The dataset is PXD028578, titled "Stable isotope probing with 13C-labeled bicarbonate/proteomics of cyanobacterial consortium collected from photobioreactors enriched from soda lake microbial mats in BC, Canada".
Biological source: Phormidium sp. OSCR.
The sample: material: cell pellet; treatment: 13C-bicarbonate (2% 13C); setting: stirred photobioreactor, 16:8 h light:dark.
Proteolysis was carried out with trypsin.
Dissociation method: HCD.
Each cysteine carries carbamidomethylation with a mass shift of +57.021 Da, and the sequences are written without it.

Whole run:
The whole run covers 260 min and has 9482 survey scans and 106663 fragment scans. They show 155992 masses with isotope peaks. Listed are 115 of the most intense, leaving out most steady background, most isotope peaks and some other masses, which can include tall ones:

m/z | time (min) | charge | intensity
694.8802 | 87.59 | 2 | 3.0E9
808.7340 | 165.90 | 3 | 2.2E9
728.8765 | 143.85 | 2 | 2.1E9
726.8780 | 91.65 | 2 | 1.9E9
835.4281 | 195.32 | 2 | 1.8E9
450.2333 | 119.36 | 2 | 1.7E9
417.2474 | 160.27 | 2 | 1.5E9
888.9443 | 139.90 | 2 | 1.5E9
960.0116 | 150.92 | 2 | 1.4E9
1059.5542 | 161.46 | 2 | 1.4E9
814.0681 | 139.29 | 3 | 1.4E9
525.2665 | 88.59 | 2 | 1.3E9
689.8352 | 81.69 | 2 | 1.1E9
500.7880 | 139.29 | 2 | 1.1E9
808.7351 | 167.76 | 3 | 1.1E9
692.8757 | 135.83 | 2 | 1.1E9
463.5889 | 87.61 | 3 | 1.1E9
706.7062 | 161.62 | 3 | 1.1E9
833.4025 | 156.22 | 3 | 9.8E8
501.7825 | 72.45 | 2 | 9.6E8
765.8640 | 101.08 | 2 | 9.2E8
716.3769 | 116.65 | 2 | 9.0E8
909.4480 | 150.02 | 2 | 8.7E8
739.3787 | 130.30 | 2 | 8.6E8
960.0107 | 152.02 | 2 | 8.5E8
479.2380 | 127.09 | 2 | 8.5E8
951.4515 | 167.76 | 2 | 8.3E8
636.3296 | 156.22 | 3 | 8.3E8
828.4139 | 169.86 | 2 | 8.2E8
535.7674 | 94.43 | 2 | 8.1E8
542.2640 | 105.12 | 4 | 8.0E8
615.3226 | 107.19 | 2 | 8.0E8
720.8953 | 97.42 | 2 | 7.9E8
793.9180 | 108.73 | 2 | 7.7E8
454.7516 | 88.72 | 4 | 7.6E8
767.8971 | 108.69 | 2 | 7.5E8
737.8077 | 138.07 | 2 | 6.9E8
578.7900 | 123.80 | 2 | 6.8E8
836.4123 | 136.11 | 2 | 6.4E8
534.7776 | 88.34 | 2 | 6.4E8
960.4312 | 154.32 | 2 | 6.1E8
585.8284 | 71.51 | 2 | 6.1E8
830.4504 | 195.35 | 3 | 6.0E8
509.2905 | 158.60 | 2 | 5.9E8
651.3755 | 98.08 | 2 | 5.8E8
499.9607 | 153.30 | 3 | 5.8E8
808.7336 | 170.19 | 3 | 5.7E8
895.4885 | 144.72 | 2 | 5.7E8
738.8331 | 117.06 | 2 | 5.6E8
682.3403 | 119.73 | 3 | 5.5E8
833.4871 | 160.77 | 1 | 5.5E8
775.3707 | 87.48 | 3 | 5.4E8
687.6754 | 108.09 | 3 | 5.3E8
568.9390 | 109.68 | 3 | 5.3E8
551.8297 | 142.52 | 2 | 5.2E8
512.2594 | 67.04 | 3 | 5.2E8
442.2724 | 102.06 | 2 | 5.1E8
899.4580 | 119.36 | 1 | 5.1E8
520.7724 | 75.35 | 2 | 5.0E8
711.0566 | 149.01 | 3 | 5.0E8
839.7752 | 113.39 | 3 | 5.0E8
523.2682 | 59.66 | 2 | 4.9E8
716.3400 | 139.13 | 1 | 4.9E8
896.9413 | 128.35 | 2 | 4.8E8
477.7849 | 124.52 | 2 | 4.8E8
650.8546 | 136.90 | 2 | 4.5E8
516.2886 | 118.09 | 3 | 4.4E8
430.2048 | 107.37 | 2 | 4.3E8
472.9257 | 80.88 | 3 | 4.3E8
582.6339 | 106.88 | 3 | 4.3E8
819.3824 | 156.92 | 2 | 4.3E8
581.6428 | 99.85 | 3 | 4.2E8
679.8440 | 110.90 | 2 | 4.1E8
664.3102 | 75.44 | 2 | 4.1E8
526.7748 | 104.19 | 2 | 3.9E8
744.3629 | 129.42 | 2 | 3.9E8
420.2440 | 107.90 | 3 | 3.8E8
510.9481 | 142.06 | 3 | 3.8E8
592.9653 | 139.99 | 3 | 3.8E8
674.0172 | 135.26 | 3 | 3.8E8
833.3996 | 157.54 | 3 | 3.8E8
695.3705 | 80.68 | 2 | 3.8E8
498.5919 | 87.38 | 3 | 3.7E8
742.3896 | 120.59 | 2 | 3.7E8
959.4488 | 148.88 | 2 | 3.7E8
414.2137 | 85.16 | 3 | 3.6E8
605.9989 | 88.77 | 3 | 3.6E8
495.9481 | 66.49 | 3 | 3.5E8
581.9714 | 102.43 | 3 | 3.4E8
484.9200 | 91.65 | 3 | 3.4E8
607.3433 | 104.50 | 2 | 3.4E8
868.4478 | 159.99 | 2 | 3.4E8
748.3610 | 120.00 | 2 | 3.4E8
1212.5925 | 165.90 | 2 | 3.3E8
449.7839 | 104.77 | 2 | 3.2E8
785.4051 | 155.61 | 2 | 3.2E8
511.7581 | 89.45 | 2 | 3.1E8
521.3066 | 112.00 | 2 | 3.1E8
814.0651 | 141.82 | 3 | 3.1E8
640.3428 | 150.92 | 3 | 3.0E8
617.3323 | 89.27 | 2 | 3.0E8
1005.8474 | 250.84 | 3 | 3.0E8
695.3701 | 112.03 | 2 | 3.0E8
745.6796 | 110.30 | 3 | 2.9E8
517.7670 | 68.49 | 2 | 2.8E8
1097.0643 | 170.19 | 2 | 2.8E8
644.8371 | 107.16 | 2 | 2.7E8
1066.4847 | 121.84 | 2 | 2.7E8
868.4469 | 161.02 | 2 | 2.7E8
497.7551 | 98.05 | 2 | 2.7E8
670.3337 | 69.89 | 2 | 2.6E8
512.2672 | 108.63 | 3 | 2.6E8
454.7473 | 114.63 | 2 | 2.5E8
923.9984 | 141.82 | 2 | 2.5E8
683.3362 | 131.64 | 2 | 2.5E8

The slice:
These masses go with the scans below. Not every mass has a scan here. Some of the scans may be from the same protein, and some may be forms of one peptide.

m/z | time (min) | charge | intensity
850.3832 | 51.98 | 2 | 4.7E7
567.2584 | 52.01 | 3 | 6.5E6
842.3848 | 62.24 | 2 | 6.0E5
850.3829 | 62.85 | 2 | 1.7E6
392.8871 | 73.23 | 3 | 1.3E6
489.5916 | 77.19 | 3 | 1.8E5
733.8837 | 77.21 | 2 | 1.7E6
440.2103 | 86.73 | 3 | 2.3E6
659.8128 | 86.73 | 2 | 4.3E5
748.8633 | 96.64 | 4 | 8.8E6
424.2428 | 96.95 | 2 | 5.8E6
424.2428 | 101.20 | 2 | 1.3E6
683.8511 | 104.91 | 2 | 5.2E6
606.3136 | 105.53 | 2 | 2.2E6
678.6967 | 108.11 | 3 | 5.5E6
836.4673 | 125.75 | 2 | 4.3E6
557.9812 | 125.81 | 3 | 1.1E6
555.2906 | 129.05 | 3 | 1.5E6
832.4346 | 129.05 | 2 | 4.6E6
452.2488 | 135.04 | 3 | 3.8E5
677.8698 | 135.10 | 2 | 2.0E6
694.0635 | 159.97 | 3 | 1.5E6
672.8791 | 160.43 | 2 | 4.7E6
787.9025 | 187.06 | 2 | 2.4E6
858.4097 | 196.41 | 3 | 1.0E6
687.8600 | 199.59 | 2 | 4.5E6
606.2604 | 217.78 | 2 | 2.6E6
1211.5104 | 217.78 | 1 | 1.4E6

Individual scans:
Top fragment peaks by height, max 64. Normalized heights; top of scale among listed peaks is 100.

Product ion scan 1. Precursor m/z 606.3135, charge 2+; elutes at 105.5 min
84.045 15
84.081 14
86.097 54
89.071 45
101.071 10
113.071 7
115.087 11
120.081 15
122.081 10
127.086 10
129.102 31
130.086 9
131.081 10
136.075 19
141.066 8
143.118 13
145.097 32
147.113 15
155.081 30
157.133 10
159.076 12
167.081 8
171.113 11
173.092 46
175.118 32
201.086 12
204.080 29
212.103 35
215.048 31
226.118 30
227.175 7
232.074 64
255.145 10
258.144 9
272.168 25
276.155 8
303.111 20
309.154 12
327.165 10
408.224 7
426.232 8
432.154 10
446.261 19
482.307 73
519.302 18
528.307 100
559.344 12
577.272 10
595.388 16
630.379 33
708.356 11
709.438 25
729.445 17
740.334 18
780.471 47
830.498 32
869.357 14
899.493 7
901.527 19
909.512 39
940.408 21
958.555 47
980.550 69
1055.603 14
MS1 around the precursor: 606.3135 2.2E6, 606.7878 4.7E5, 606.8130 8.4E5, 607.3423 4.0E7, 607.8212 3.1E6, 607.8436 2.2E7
Matches:
1. ACAEANLPLPR: very high
Fragment matches: {"y4": 482.307, "y9": 980.550, "b2": 232.074, "Imm-L/I": 86.097, "y7": 780.471, "y8": 909.512, "y1": 175.118, "a2": 204.080, "y6": 709.438, "y2": 272.168, "b3": 303.111, "y5": 595.388, "Imm-E-H2O": 84.045, "b4": 432.154, "y2-NH3": 255.145}

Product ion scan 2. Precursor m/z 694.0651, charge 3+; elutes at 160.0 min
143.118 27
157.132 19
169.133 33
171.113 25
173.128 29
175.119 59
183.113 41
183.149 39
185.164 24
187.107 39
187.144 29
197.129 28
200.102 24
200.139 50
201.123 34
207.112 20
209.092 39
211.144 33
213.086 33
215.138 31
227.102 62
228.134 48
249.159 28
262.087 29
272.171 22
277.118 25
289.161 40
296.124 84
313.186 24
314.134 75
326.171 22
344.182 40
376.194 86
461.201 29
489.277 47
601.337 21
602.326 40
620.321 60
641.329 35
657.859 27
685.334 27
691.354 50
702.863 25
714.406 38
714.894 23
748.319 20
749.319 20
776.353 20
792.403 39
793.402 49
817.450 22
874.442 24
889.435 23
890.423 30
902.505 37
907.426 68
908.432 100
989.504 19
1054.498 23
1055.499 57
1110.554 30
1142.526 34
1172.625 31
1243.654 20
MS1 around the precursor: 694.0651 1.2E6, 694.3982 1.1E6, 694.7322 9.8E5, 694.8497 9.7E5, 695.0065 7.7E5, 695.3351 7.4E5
Matches:
1. QVIAQLLAAGATEDKISVPR: high
Fragment matches: {"y1": 175.119, "a2": 200.139, "b2": 228.134, "y11": 1172.625, "y13^2": 657.859, "y2": 272.171, "y12": 1243.654}

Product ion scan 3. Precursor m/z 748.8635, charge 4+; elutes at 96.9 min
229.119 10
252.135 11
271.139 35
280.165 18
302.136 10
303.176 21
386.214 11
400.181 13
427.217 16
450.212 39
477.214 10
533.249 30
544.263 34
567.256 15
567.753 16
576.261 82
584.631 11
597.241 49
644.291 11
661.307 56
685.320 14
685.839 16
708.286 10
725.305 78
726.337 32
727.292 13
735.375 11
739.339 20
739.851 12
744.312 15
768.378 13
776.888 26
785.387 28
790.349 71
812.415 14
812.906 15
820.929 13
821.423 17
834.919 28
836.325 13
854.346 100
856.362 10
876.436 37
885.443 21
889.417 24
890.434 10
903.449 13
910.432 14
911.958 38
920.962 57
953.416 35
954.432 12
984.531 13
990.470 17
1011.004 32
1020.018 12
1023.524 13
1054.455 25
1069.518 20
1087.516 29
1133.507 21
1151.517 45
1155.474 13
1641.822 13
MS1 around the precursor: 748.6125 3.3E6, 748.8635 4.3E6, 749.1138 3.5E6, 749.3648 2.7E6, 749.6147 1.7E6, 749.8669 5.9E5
Matches:
1. AQAETNEIKGHYLNVTAPTVEEM(+15.99)M(+15.99)KR: high
Fragment matches: {"b17^2": 920.962, "b17-H2O^2": 911.958, "b16-H2O^2": 876.436, "b3": 271.139, "b19-H2O^2": 1011.004, "b14^2": 785.387, "b15^2": 834.919, "b16^2": 885.443, "PTVE internal": 427.217, "b7": 744.312, "b7-NH3": 727.292, "b4": 400.181, "y7": 954.432, "b19^2": 1020.018, "y7-CH4SO": 890.434, "AET internal": 302.136}

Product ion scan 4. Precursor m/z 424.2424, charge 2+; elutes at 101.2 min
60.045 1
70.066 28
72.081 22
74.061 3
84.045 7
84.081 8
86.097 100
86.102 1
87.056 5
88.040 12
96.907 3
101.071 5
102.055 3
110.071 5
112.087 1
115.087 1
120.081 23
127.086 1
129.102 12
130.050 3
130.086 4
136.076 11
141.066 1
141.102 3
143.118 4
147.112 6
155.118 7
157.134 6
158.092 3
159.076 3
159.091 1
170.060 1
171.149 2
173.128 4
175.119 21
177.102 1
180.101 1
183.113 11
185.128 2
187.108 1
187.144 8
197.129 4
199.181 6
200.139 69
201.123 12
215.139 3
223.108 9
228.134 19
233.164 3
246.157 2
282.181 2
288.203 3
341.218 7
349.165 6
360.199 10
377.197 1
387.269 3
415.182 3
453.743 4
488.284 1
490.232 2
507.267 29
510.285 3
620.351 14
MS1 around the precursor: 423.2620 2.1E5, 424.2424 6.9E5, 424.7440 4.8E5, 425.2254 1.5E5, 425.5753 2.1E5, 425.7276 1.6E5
Matches:
1. NLIFGQR: high
Fragment matches: {"Imm-L/I": 86.097, "a2": 200.139, "y4": 507.267, "Imm-F": 120.081, "y1": 175.119, "b2": 228.134, "y5": 620.351, "y3": 360.199, "b3": 341.218, "Imm-Q-NH3": 84.045, "a1": 87.056, "Imm-Q": 101.071, "y1-NH3": 158.092, "Imm-R-NH3": 112.087, "b4": 488.284}

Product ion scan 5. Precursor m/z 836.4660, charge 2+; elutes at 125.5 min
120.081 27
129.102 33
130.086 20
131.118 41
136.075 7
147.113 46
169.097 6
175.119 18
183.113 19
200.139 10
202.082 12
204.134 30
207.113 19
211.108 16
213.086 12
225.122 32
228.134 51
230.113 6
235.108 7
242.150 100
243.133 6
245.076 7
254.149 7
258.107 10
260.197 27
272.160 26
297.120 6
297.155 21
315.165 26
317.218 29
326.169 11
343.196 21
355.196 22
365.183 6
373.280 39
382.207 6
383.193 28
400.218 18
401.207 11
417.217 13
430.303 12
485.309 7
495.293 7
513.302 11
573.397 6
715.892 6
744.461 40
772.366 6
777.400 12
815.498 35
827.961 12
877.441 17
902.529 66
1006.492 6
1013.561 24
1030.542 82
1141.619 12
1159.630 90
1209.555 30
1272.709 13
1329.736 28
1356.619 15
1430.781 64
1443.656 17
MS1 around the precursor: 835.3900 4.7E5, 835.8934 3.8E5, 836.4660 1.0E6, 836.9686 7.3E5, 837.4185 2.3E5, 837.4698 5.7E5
Matches:
1. LQTGIEQSAGNSILIK: very high
Fragment matches: {"b2": 242.150, "y11": 1159.630, "y9": 902.529, "y14": 1430.781, "y1": 147.113, "y7": 744.461, "y3": 373.280, "y8": 815.498, "y1-H2O": 129.102, "b2-NH3": 225.122, "b4-NH3": 383.193, "y13": 1329.736, "y2": 260.197, "TGI internal": 272.160, "y10-NH3": 1013.561, "b3": 343.196, "y1-NH3": 130.086, "b4": 400.218, "y12": 1272.709, "y11-H2O": 1141.619, "NS internal": 202.082, "b5": 513.302, "b3-NH3": 326.169, "EQ internal": 258.107, "TGI-H2O internal": 254.149, "a5": 485.309, "b5-H2O": 495.293, "y5": 573.397, "QT internal": 230.113, "b4-H2O": 382.207, "y14^2": 715.892, "IE internal": 243.133}
Apparently also in the isolation window: LNSFSDETGCEILGK/2 at m/z 835.39, with y2 204.134, b2 228.134, b3 315.165, y3 317.218, y4 430.303, y8 877.441, y9 1006.492

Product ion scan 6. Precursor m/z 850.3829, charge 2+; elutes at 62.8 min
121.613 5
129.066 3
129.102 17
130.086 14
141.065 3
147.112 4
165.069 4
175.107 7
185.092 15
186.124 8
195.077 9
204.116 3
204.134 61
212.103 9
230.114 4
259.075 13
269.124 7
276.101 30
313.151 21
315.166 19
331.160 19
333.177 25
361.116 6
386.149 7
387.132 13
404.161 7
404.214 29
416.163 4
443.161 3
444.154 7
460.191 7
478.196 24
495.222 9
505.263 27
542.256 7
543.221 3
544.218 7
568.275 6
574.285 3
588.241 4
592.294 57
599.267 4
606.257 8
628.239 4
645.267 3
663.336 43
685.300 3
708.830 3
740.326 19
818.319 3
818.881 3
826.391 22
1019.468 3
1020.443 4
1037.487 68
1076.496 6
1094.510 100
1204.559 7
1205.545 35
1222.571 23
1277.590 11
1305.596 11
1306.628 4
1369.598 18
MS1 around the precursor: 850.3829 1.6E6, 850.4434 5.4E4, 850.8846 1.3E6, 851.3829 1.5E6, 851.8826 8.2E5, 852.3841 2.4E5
Matches:
1. TTQM(+15.99)QGPNYASTAEGK: very high
Fragment matches: {"y11": 1094.510, "y10": 1037.487, "y2": 204.134, "y6": 592.294, "y7": 663.336, "y12-NH3": 1205.545, "QM(+15.99) internal": 276.101, "y4": 404.214, "y5": 505.263, "y3": 333.177, "b4": 478.196, "y12": 1222.571, "y8": 826.391, "b3-H2O": 313.151, "y3-H2O": 315.166, "y14-H2O^2": 740.326, "b3": 331.160, "y13": 1369.598, "y1-H2O": 129.102, "b2-H2O": 185.092, "y1-NH3": 130.086, "PN internal": 212.103, "y2-H2O": 186.124, "b5": 606.257, "b4-H2O": 460.191, "b5-CH4SO": 542.256, "a2": 175.107, "y12-H2O": 1204.559, "GPN internal": 269.124, "QM(+15.99)Q internal": 404.161, "y11-H2O": 1076.496, "TQ internal": 230.114, "b5-H2O": 588.241, "y1": 147.112, "b6-H2O": 645.267, "y13^2": 685.300, "y6-H2O": 574.285, "y10-H2O": 1019.468}

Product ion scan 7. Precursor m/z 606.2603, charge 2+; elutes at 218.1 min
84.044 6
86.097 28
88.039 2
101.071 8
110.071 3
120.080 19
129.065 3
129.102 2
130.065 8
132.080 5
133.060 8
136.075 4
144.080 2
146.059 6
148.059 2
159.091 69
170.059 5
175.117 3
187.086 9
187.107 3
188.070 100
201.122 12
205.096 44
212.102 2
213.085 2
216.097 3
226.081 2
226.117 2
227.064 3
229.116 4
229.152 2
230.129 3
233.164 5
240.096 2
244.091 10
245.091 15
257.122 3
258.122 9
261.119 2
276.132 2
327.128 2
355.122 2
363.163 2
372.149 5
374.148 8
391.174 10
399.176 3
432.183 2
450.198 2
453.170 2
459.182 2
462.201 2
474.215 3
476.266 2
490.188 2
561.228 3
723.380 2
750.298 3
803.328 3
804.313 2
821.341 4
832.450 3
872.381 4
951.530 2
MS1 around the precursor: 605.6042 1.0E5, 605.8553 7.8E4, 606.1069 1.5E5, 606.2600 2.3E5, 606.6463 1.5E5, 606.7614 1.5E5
Matches:
1. DQQSSGFAWW: very high
Fragment matches: {"Imm-W": 159.091, "y1": 205.096, "Imm-F": 120.080, "b2": 244.091, "y2": 391.174, "y1-H2O": 187.086, "Imm-Q": 101.071, "Imm-Q-NH3": 84.044, "b3": 372.149, "b8": 821.341, "a2": 216.097, "b8-H2O": 803.328, "b2-NH3": 227.064, "b7": 750.298, "GFA internal": 276.132, "b3-NH3": 355.122, "b2-H2O": 226.081, "SGFA internal": 363.163, "a1": 88.039, "b8-NH3": 804.313, "b4": 459.182}

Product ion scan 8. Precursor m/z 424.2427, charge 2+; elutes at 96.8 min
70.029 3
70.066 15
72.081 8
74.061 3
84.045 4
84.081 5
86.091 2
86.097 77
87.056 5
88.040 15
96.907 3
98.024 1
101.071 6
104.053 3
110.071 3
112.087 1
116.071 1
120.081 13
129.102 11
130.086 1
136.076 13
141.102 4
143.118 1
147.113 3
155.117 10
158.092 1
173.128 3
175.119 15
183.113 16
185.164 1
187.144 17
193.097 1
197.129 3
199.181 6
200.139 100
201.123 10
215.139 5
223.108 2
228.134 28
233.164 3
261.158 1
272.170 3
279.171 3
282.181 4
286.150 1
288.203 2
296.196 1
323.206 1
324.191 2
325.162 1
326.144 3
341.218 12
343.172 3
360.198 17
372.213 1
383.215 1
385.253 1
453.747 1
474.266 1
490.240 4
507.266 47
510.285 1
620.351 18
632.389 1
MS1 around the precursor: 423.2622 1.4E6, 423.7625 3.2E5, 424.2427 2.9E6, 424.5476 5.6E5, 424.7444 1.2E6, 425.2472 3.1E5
Same precursor as scan 4, but 4 min earlier. Shared peaks include that scan's b2, b3, y1, y3, y4 and y5.
Matches:
1. NLIFGQR: moderate
Fragment matches: {"a2": 200.139, "Imm-L/I": 86.097, "y4": 507.266, "b2": 228.134, "y5": 620.351, "y3": 360.198, "y1": 175.119, "Imm-F": 120.081, "b3": 341.218, "Imm-Q": 101.071, "a1": 87.056, "y4-NH3": 490.240, "Imm-Q-NH3": 84.045, "IF-CO internal": 233.164, "y3-NH3": 343.172, "b3-NH3": 324.191, "b3-H2O": 323.206, "y1-NH3": 158.092, "Imm-R-NH3": 112.087, "y2-NH3": 286.150, "IF internal": 261.158}

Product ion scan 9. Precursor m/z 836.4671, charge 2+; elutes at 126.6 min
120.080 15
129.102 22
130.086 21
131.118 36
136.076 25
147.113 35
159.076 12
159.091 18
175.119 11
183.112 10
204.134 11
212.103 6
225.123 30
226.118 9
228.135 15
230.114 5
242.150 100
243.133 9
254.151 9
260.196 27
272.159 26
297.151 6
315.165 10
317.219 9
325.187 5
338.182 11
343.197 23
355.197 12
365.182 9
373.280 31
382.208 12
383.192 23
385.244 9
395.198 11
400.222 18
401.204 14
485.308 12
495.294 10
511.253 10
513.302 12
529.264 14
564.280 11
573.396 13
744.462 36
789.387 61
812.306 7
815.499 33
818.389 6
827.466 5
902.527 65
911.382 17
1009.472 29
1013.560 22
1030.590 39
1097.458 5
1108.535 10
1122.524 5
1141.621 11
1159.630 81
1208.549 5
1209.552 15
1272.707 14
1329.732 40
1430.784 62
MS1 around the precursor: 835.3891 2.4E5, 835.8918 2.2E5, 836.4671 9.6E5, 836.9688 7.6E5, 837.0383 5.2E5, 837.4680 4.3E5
Same precursor as scan 5. Shared peaks include that scan's y5, y7, y8, y9, y11, y12, y13 and y14.
Matches:
1. LQTGIEQSAGNSILIK: very high
Fragment matches: {"b2": 242.150, "y11": 1159.630, "y9": 902.527, "y14": 1430.784, "y13": 1329.732, "y10": 1030.590, "y7": 744.462, "y1": 147.113, "y8": 815.499, "y3": 373.280, "b2-NH3": 225.123, "y2": 260.196, "TGI internal": 272.159, "b4-NH3": 383.192, "b3": 343.197, "y10-NH3": 1013.560, "y1-H2O": 129.102, "y1-NH3": 130.086, "b4": 400.222, "TGIE internal": 401.204, "y12": 1272.707, "y5": 573.396, "b4-H2O": 382.208, "b5": 513.302, "a5": 485.308, "TG internal": 159.076, "y11-H2O": 1141.621, "b5-H2O": 495.294, "NSI internal": 315.165, "TGI-H2O internal": 254.151, "IE internal": 243.133, "QT-H2O internal": 212.103, "QT internal": 230.114, "p-H2O^2": 827.466, "b3-H2O": 325.187}

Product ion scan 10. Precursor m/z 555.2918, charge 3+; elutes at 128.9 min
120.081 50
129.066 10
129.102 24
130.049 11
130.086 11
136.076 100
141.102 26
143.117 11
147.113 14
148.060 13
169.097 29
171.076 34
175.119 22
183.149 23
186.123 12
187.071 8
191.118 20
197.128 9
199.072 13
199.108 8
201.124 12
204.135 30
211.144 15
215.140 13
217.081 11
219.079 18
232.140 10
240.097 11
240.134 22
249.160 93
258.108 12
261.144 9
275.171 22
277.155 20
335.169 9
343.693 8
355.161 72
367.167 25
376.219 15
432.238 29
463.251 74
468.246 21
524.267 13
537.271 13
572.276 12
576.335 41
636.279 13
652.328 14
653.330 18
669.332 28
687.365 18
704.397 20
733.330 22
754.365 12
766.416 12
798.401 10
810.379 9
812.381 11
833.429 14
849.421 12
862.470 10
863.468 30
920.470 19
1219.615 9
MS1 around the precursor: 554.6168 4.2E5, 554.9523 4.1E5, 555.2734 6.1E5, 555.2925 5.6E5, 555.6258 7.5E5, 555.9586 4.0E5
Matches:
1. IYPAADLSEQISTAGK: very high
Fragment matches: {"Imm-Y": 136.076, "a2": 249.160, "y5": 463.251, "PAAD internal": 355.161, "y6": 576.335, "y2": 204.135, "y1-H2O": 129.102, "y3": 275.171, "PAA internal": 240.134, "PAADL internal": 468.246, "b2": 277.155, "y7": 704.397, "y9": 920.470, "y7-NH3": 687.365, "y4": 376.219, "y1": 147.113, "y8": 833.429, "AAD internal": 258.108, "y2-H2O": 186.123, "y1-NH3": 130.086, "y12": 1219.615, "y7-H2O^2": 343.693}

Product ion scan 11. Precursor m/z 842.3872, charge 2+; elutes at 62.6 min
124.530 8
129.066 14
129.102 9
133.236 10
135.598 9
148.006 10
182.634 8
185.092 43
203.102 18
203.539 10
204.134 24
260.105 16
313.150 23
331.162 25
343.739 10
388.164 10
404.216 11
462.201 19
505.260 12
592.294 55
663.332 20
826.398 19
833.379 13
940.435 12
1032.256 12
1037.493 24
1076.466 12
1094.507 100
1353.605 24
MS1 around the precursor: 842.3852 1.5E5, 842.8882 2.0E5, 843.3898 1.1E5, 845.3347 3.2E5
Against scan 6, this peptide measures about 15.99 Da lighter. Shared peaks include that scan's y2, y4, y5, y6, y7, y8, y10 and y11. Shifted by that mass: that scan's b4 to 462.201, y13 to 1353.605.
Matches:
1. TTQMQGPNYASTAEGK: very high
Fragment matches: {"y11": 1094.507, "y6": 592.294, "b2-H2O": 185.092, "b3": 331.162, "y2": 204.134, "y10": 1037.493, "y13": 1353.605, "b3-H2O": 313.150, "y7": 663.332, "y8": 826.398, "b4": 462.201, "b2": 203.102, "QM internal": 260.105, "p-H2O^2": 833.379, "y5": 505.260, "y9": 940.435, "y4": 404.216, "QMQ internal": 388.164, "y1-H2O": 129.102}

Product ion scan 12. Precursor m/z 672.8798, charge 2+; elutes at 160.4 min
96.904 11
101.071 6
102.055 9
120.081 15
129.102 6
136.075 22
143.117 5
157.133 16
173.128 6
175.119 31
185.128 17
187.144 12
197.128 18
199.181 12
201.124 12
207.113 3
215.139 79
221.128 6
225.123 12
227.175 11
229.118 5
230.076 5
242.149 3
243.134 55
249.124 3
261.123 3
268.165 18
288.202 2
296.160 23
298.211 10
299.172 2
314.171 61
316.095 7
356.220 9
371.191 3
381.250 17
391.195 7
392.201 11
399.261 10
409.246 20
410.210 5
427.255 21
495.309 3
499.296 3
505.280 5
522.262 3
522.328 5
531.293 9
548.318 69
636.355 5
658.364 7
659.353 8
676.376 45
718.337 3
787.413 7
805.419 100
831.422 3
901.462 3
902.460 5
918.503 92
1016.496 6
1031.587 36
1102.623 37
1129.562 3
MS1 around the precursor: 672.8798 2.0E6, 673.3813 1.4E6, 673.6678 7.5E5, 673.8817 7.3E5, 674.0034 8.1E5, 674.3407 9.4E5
Matches:
1. ELALLEQPYIR: very high
Fragment matches: {"y6": 805.419, "y7": 918.503, "a2": 215.139, "y4": 548.318, "b3": 314.171, "b2": 243.134, "y5": 676.376, "y9": 1102.623, "y8": 1031.587, "y1": 175.119, "b3-H2O": 296.160, "Imm-Y": 136.075, "b4": 427.255, "b4-H2O": 409.246, "LA internal": 185.128, "LA-CO internal": 157.133, "LL-CO internal": 199.181, "b2-H2O": 225.123, "LL internal": 227.175, "a4": 399.261, "LAL internal": 298.211, "LLE internal": 356.220, "y4-NH3": 531.293, "a1": 102.055, "y5-NH3": 659.353, "y6-H2O": 787.413, "Imm-Q": 101.071, "b5-H2O": 522.328, "PY internal": 261.123, "LEQ internal": 371.191, "y2": 288.202}

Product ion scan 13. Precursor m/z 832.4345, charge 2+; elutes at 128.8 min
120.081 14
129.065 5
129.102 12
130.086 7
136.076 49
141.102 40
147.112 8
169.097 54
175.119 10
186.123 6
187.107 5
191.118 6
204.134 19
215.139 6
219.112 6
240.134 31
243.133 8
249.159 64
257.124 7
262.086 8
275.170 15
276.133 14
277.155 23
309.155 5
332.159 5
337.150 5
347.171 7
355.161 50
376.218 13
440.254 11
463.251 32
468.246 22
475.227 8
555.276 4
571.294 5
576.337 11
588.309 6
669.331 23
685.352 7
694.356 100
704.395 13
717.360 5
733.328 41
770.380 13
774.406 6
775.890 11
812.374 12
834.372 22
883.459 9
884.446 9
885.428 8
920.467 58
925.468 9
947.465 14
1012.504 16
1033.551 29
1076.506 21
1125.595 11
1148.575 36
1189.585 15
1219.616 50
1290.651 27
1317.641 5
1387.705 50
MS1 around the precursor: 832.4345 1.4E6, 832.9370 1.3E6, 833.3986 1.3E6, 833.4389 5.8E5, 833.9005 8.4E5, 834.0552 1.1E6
Same neutral mass as scan 10, at another charge and at about the same time. Recurring here: scan 10's y2, y3, y4, y5, y6, y7, y9 and y12.
Matches:
1. IYPAADLSEQISTAGK: very high
Fragment matches: {"y14^2": 694.356, "a2": 249.159, "y9": 920.467, "PA internal": 169.097, "PAAD internal": 355.161, "y14": 1387.705, "y12": 1219.616, "Imm-Y": 136.076, "PA-CO internal": 141.102, "y11": 1148.575, "y5": 463.251, "PAA internal": 240.134, "y10": 1033.551, "y13": 1290.651, "b2": 277.155, "PAADL internal": 468.246, "y2": 204.134, "y3": 275.170, "y7": 704.395, "y4": 376.218, "y1-H2O": 129.102, "y6": 576.337, "y15^2": 775.890, "y1": 147.112, "y14-H2O^2": 685.352, "y1-NH3": 130.086, "y2-H2O": 186.123, "YPA internal": 332.159, "y2-NH3": 187.107, "AG internal": 129.065, "PAADLS internal": 555.276}

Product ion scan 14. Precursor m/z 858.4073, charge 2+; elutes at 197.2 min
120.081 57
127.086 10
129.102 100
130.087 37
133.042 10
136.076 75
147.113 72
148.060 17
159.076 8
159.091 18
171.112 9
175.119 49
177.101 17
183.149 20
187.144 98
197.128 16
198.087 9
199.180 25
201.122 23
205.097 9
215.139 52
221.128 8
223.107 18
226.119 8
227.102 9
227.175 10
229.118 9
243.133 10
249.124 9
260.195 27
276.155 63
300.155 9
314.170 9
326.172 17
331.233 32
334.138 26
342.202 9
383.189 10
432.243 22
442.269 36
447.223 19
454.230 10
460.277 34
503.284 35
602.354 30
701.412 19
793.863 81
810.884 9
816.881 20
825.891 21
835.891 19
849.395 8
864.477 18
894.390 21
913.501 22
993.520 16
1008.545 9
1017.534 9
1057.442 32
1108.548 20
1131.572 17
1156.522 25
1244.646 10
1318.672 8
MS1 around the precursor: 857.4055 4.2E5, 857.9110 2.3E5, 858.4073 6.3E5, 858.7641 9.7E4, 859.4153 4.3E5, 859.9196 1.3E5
Matches: no peptide assigned

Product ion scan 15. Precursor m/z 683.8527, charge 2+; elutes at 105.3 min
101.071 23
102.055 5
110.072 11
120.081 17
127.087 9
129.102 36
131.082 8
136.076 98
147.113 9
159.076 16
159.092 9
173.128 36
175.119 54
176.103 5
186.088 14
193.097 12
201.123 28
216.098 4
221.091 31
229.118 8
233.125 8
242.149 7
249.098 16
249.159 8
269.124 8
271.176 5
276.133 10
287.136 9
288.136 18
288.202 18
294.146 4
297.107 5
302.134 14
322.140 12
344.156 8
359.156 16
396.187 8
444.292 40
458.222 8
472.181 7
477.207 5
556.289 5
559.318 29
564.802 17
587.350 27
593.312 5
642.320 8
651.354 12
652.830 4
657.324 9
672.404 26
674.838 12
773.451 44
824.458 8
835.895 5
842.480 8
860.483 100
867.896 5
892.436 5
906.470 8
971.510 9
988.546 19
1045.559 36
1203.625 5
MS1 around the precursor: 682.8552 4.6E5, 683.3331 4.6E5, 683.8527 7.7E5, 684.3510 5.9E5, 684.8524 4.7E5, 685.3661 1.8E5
Matches:
1. YGTGQSTLDGVIR: very high
Fragment matches: {"y8": 860.483, "Imm-Y": 136.076, "y1": 175.119, "y7": 773.451, "y4": 444.292, "y10": 1045.559, "b2": 221.091, "y5": 559.318, "LD-CO internal": 201.123, "y6": 672.404, "Imm-Q": 101.071, "y9": 988.546, "y2": 288.202, "y11-H2O^2": 564.802, "GT internal": 159.076, "GQ internal": 186.088, "a2": 193.097, "p-H2O^2": 674.838, "b3": 322.140, "y9-NH3": 971.510, "TGQ internal": 287.136, "GT-CO internal": 131.082, "y8-H2O": 842.480, "LD internal": 229.118, "GTGQ internal": 344.156, "TGQ-H2O internal": 269.124, "y12": 1203.625, "y12-H2O^2": 593.312, "y2-NH3": 271.176, "a3": 294.146, "QS internal": 216.098}

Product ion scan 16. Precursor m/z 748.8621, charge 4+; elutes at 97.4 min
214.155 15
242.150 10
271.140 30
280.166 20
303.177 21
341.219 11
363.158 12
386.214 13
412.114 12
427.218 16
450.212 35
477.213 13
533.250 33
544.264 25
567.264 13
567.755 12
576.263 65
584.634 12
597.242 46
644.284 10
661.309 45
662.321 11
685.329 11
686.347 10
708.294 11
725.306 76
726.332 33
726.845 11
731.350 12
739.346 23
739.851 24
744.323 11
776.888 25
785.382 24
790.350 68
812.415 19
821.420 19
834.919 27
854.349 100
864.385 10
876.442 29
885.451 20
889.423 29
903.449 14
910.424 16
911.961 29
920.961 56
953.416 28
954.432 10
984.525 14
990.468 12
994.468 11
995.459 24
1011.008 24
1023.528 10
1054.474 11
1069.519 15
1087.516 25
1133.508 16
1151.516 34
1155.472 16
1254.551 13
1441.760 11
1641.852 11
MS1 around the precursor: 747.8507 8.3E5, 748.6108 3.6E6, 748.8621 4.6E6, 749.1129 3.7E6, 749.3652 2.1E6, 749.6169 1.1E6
Same precursor as scan 3. Shared peaks include that scan's b3, b7, b14^2, b15^2, b16^2, b17^2 and y7.
Matches:
1. AQAETNEIKGHYLNVTAPTVEEM(+15.99)M(+15.99)KR: high
Fragment matches: {"b17^2": 920.961, "y5": 726.332, "b3": 271.140, "b17-H2O^2": 911.961, "b16-H2O^2": 876.442, "b15^2": 834.919, "b14-NH3^2": 776.888, "b19-H2O^2": 1011.008, "b14^2": 785.382, "b16^2": 885.451, "PTVE internal": 427.218, "b7": 744.323, "y7": 954.432}

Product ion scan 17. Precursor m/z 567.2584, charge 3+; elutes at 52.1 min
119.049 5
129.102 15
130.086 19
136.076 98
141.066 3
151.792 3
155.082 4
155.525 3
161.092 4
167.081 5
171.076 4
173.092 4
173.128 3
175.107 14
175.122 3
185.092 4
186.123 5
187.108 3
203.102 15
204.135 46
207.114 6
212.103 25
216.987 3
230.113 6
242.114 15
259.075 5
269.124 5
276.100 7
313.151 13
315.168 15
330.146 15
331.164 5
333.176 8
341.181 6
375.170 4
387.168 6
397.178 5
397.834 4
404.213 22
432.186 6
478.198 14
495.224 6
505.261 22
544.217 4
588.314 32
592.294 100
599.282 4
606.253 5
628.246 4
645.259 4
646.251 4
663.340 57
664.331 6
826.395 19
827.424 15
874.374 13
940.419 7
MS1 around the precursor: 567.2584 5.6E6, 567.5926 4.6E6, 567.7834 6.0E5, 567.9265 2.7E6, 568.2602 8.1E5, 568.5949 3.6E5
Same neutral mass as scan 6, in a different charge state, but 11 min earlier. Recurring here: that scan's b5, y2, y3, y4, y5, y6, y7 and y8.
Matches:
1. TTQM(+15.99)QGPNYASTAEGK: very high
Fragment matches: {"y6": 592.294, "Imm-Y": 136.076, "y7": 663.340, "y2": 204.135, "PN internal": 212.103, "y4": 404.213, "y5": 505.261, "y8": 826.395, "y1-NH3": 130.086, "y3-H2O": 315.168, "y1-H2O": 129.102, "b2": 203.102, "a2": 175.107, "b4": 478.198, "b3-H2O": 313.151, "b8": 874.374, "y3": 333.176, "QM(+15.99) internal": 276.100, "GPNY internal": 432.186, "TQ internal": 230.113, "b3": 331.164, "b5": 606.253, "GPN internal": 269.124, "y2-H2O": 186.123, "b2-H2O": 185.092, "b6-NH3": 646.251, "TA internal": 173.092, "b6-H2O": 645.259, "GP internal": 155.082, "b6-CH4SO": 599.282, "y2-NH3": 187.108}

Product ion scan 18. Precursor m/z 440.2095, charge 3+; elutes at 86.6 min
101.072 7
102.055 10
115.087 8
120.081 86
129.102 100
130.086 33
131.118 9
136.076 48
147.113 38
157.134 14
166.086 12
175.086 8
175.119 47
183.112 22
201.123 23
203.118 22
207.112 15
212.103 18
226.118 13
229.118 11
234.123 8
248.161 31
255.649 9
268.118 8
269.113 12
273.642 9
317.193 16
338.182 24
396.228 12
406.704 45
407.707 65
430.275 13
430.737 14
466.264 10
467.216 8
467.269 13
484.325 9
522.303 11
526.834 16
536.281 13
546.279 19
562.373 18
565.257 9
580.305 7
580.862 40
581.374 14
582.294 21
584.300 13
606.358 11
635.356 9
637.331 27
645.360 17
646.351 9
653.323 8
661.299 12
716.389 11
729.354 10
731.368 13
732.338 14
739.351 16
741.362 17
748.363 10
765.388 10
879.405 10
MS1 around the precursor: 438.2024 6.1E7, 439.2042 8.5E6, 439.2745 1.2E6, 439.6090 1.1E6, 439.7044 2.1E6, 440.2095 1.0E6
Matches:
1. LDPNFADAHYR: high
Fragment matches: {"Imm-F": 120.081, "Imm-Y": 136.076, "y1": 175.119, "y2": 338.182, "a2": 201.123, "y4": 546.279, "y6": 732.338, "y5": 661.299, "b2": 229.118, "y7": 879.405, "y4^2": 273.642}

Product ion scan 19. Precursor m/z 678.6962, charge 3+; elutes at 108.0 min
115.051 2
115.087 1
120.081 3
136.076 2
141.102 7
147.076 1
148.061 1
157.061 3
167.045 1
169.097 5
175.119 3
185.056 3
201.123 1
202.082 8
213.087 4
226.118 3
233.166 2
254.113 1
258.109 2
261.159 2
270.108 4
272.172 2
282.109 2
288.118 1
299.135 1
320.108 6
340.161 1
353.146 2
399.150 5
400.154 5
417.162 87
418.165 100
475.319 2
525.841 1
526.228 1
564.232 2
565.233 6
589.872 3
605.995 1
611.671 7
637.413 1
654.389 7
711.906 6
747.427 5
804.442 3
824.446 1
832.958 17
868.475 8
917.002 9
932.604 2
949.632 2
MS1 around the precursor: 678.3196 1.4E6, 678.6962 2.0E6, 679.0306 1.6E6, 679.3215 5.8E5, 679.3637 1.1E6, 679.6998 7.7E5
Matches:
1. SNPAGNADEQTPVVLIRPR: very high
Fragment matches: {"y15^2": 832.958, "y17^2": 917.002, "y16^2": 868.475, "b2": 202.082, "y17^3": 611.671, "y11^2": 654.389, "y12^2": 711.906, "y13^2": 747.427, "y10^2": 589.872, "PAG internal": 226.118, "y1": 175.119, "y14^2": 804.442, "b2-NH3": 185.056, "y8^2": 475.319, "b4-NH3": 353.146, "b3-NH3": 282.109, "y8": 949.632, "y2": 272.172, "y8-NH3": 932.604, "NPAG internal": 340.161, "y9^2": 525.841, "y15-NH3^2": 824.446, "b3": 299.135, "PAGNAD internal": 526.228, "y5-NH3": 637.413}

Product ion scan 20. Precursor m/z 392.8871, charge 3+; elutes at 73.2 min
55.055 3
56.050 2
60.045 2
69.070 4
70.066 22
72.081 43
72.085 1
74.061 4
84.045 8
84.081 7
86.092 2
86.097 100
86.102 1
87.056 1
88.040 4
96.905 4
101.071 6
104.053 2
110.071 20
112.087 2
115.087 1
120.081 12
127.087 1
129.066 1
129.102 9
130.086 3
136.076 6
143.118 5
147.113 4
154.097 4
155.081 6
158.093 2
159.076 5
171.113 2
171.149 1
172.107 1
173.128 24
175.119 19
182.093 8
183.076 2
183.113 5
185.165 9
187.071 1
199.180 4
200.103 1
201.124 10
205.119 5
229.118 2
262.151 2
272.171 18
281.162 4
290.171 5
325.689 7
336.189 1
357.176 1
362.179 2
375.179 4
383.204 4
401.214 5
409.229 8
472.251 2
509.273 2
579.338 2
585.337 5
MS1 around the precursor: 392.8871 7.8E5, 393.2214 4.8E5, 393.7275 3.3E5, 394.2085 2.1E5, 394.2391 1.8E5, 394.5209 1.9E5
Matches:
1. QAVIDAGLHPR: very high
Fragment matches: {"Imm-L/I": 86.097, "Imm-V": 72.081, "Imm-P": 70.066, "Imm-H": 110.071, "y1": 175.119, "y2": 272.171, "ID-CO internal": 201.124, "y3": 409.229, "b2-H2O": 182.093, "Imm-Q-NH3": 84.045, "y6^2": 325.689, "a1": 101.071, "y3^2": 205.119, "AV-CO internal": 143.118, "DA-CO internal": 159.076, "y5^2": 290.171, "b3-H2O": 281.162, "y7^2": 383.204, "Imm-D": 88.040, "ID internal": 229.118, "b2-NH3": 183.076, "y5": 579.338, "y1-NH3": 158.093, "b5-H2O": 509.273, "AV internal": 171.113, "Imm-R-NH3": 112.087, "b2": 200.103, "AG internal": 129.066, "DA internal": 187.071, "IDAG internal": 357.176, "a2": 172.107}

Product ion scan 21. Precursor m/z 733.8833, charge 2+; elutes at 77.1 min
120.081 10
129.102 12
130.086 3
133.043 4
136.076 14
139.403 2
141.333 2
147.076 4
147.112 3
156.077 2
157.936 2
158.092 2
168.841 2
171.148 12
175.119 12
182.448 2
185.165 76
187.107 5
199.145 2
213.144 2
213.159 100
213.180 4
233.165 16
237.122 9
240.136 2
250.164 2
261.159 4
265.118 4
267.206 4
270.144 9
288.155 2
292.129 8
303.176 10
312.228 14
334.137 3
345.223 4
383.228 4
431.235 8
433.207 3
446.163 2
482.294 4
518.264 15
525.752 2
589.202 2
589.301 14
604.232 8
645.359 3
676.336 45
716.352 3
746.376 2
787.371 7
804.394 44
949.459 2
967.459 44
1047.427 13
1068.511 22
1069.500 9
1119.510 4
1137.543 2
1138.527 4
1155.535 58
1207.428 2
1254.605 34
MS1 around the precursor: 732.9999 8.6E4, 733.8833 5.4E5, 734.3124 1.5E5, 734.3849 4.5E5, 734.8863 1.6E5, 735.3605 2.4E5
Matches:
1. IVVSTYQSASGAGAR: very high
Fragment matches: {"b2": 213.159, "a2": 185.165, "y12": 1155.535, "y8": 676.336, "y9": 804.394, "y10": 967.459, "y13": 1254.605, "y11": 1068.511, "y6": 518.264, "b3": 312.228, "Imm-Y": 136.076, "y7": 589.301, "y1": 175.119, "VV-CO internal": 171.148, "y3": 303.176, "VST-H2O internal": 270.144, "TY-CO internal": 237.122, "YQ internal": 292.129, "y5": 431.235, "y9-NH3": 787.371, "VS internal": 187.107, "b5-H2O": 482.294, "TY internal": 265.118, "b6-H2O": 645.359, "VST internal": 288.155, "y10-H2O": 949.459, "y11-H2O^2": 525.752, "VV internal": 199.145, "y1-NH3": 158.092}

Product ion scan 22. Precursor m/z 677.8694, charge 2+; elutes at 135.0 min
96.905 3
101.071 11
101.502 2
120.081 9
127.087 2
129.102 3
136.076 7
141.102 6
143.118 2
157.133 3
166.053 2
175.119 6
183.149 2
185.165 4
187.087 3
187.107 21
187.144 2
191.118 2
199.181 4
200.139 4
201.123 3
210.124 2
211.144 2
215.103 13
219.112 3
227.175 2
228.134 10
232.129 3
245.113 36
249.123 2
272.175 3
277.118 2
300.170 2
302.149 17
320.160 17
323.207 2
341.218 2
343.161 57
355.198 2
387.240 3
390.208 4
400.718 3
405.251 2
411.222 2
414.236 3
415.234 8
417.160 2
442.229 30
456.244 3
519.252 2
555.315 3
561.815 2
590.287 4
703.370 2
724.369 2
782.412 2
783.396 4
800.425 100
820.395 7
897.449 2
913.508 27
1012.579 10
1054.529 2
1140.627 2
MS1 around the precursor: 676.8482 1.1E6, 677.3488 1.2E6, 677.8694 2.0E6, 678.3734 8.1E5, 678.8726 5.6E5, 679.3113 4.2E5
Matches:
1. DVQVLPIAENTR: very high
Fragment matches: {"y7": 800.425, "b3": 343.161, "b4": 442.229, "y8": 913.508, "a2": 187.107, "b2": 215.103, "Imm-Q": 101.071, "y9": 1012.579, "VQ internal": 228.134, "y1": 175.119, "VQ-CO internal": 200.139, "y7-NH3": 783.396, "y5": 590.287, "y3": 390.208, "b5": 555.315, "a4": 414.236, "y7^2": 400.718, "PIAE internal": 411.222, "QVL internal": 341.218, "y10-H2O^2": 561.815, "LP internal": 211.144, "LP-CO internal": 183.149, "y6": 703.370, "y7-H2O": 782.412, "y10": 1140.627, "y4": 519.252}

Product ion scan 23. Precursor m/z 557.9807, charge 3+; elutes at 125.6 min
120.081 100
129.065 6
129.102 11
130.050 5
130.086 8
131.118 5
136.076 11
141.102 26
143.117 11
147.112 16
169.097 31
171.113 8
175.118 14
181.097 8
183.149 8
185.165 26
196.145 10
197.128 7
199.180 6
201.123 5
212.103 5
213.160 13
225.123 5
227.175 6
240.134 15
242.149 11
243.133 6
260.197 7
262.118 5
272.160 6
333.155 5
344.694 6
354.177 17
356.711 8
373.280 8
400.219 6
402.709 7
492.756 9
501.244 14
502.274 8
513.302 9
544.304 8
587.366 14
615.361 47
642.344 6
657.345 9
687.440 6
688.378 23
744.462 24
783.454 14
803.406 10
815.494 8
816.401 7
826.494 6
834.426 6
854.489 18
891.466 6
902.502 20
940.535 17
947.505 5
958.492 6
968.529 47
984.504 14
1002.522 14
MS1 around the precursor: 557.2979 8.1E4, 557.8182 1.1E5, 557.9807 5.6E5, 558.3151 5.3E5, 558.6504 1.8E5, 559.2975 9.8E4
The same neutral mass as scan 9, at another charge. Recurring here: scan 9's b2, b4, b5, y1, y2, y3, y7 and y8.
Matches:
1. LQTGIEQSAGNSILIK: high
Fragment matches: {"y7": 744.462, "y1": 147.112, "b2": 242.149, "y1-H2O": 129.102, "b5": 513.302, "y8": 815.494, "y3": 373.280, "y1-NH3": 130.086, "y2": 260.197, "b6": 642.344, "y6": 687.440, "b4": 400.219, "b2-NH3": 225.123}

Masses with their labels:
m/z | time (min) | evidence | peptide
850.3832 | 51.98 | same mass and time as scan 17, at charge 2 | TTQM(+15.99)QGPNYASTAEGK
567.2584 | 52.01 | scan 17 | TTQM(+15.99)QGPNYASTAEGK
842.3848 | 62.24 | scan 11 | TTQMQGPNYASTAEGK
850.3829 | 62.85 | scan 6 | TTQM(+15.99)QGPNYASTAEGK
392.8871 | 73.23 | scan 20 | QAVIDAGLHPR
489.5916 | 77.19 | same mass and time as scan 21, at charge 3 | IVVSTYQSASGAGAR
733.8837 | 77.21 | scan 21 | IVVSTYQSASGAGAR
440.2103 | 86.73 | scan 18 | LDPNFADAHYR
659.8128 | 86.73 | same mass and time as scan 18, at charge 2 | LDPNFADAHYR
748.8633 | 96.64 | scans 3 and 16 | AQAETNEIKGHYLNVTAPTVEEM(+15.99)M(+15.99)KR
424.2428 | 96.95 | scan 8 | NLIFGQR (uncertain)
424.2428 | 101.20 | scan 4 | NLIFGQR
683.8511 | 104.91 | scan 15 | YGTGQSTLDGVIR
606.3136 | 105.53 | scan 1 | ACAEANLPLPR
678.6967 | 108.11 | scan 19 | SNPAGNADEQTPVVLIRPR
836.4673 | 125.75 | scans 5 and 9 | LQTGIEQSAGNSILIK
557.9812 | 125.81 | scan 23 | LQTGIEQSAGNSILIK
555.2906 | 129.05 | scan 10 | IYPAADLSEQISTAGK
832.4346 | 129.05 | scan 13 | IYPAADLSEQISTAGK
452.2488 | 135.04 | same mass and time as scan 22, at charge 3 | DVQVLPIAENTR
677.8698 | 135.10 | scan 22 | DVQVLPIAENTR
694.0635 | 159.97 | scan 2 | QVIAQLLAAGATEDKISVPR
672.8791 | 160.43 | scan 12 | ELALLEQPYIR
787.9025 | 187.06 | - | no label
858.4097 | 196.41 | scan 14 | no label
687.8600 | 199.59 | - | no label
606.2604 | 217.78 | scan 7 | DQQSSGFAWW
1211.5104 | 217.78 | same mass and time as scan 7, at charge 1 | DQQSSGFAWW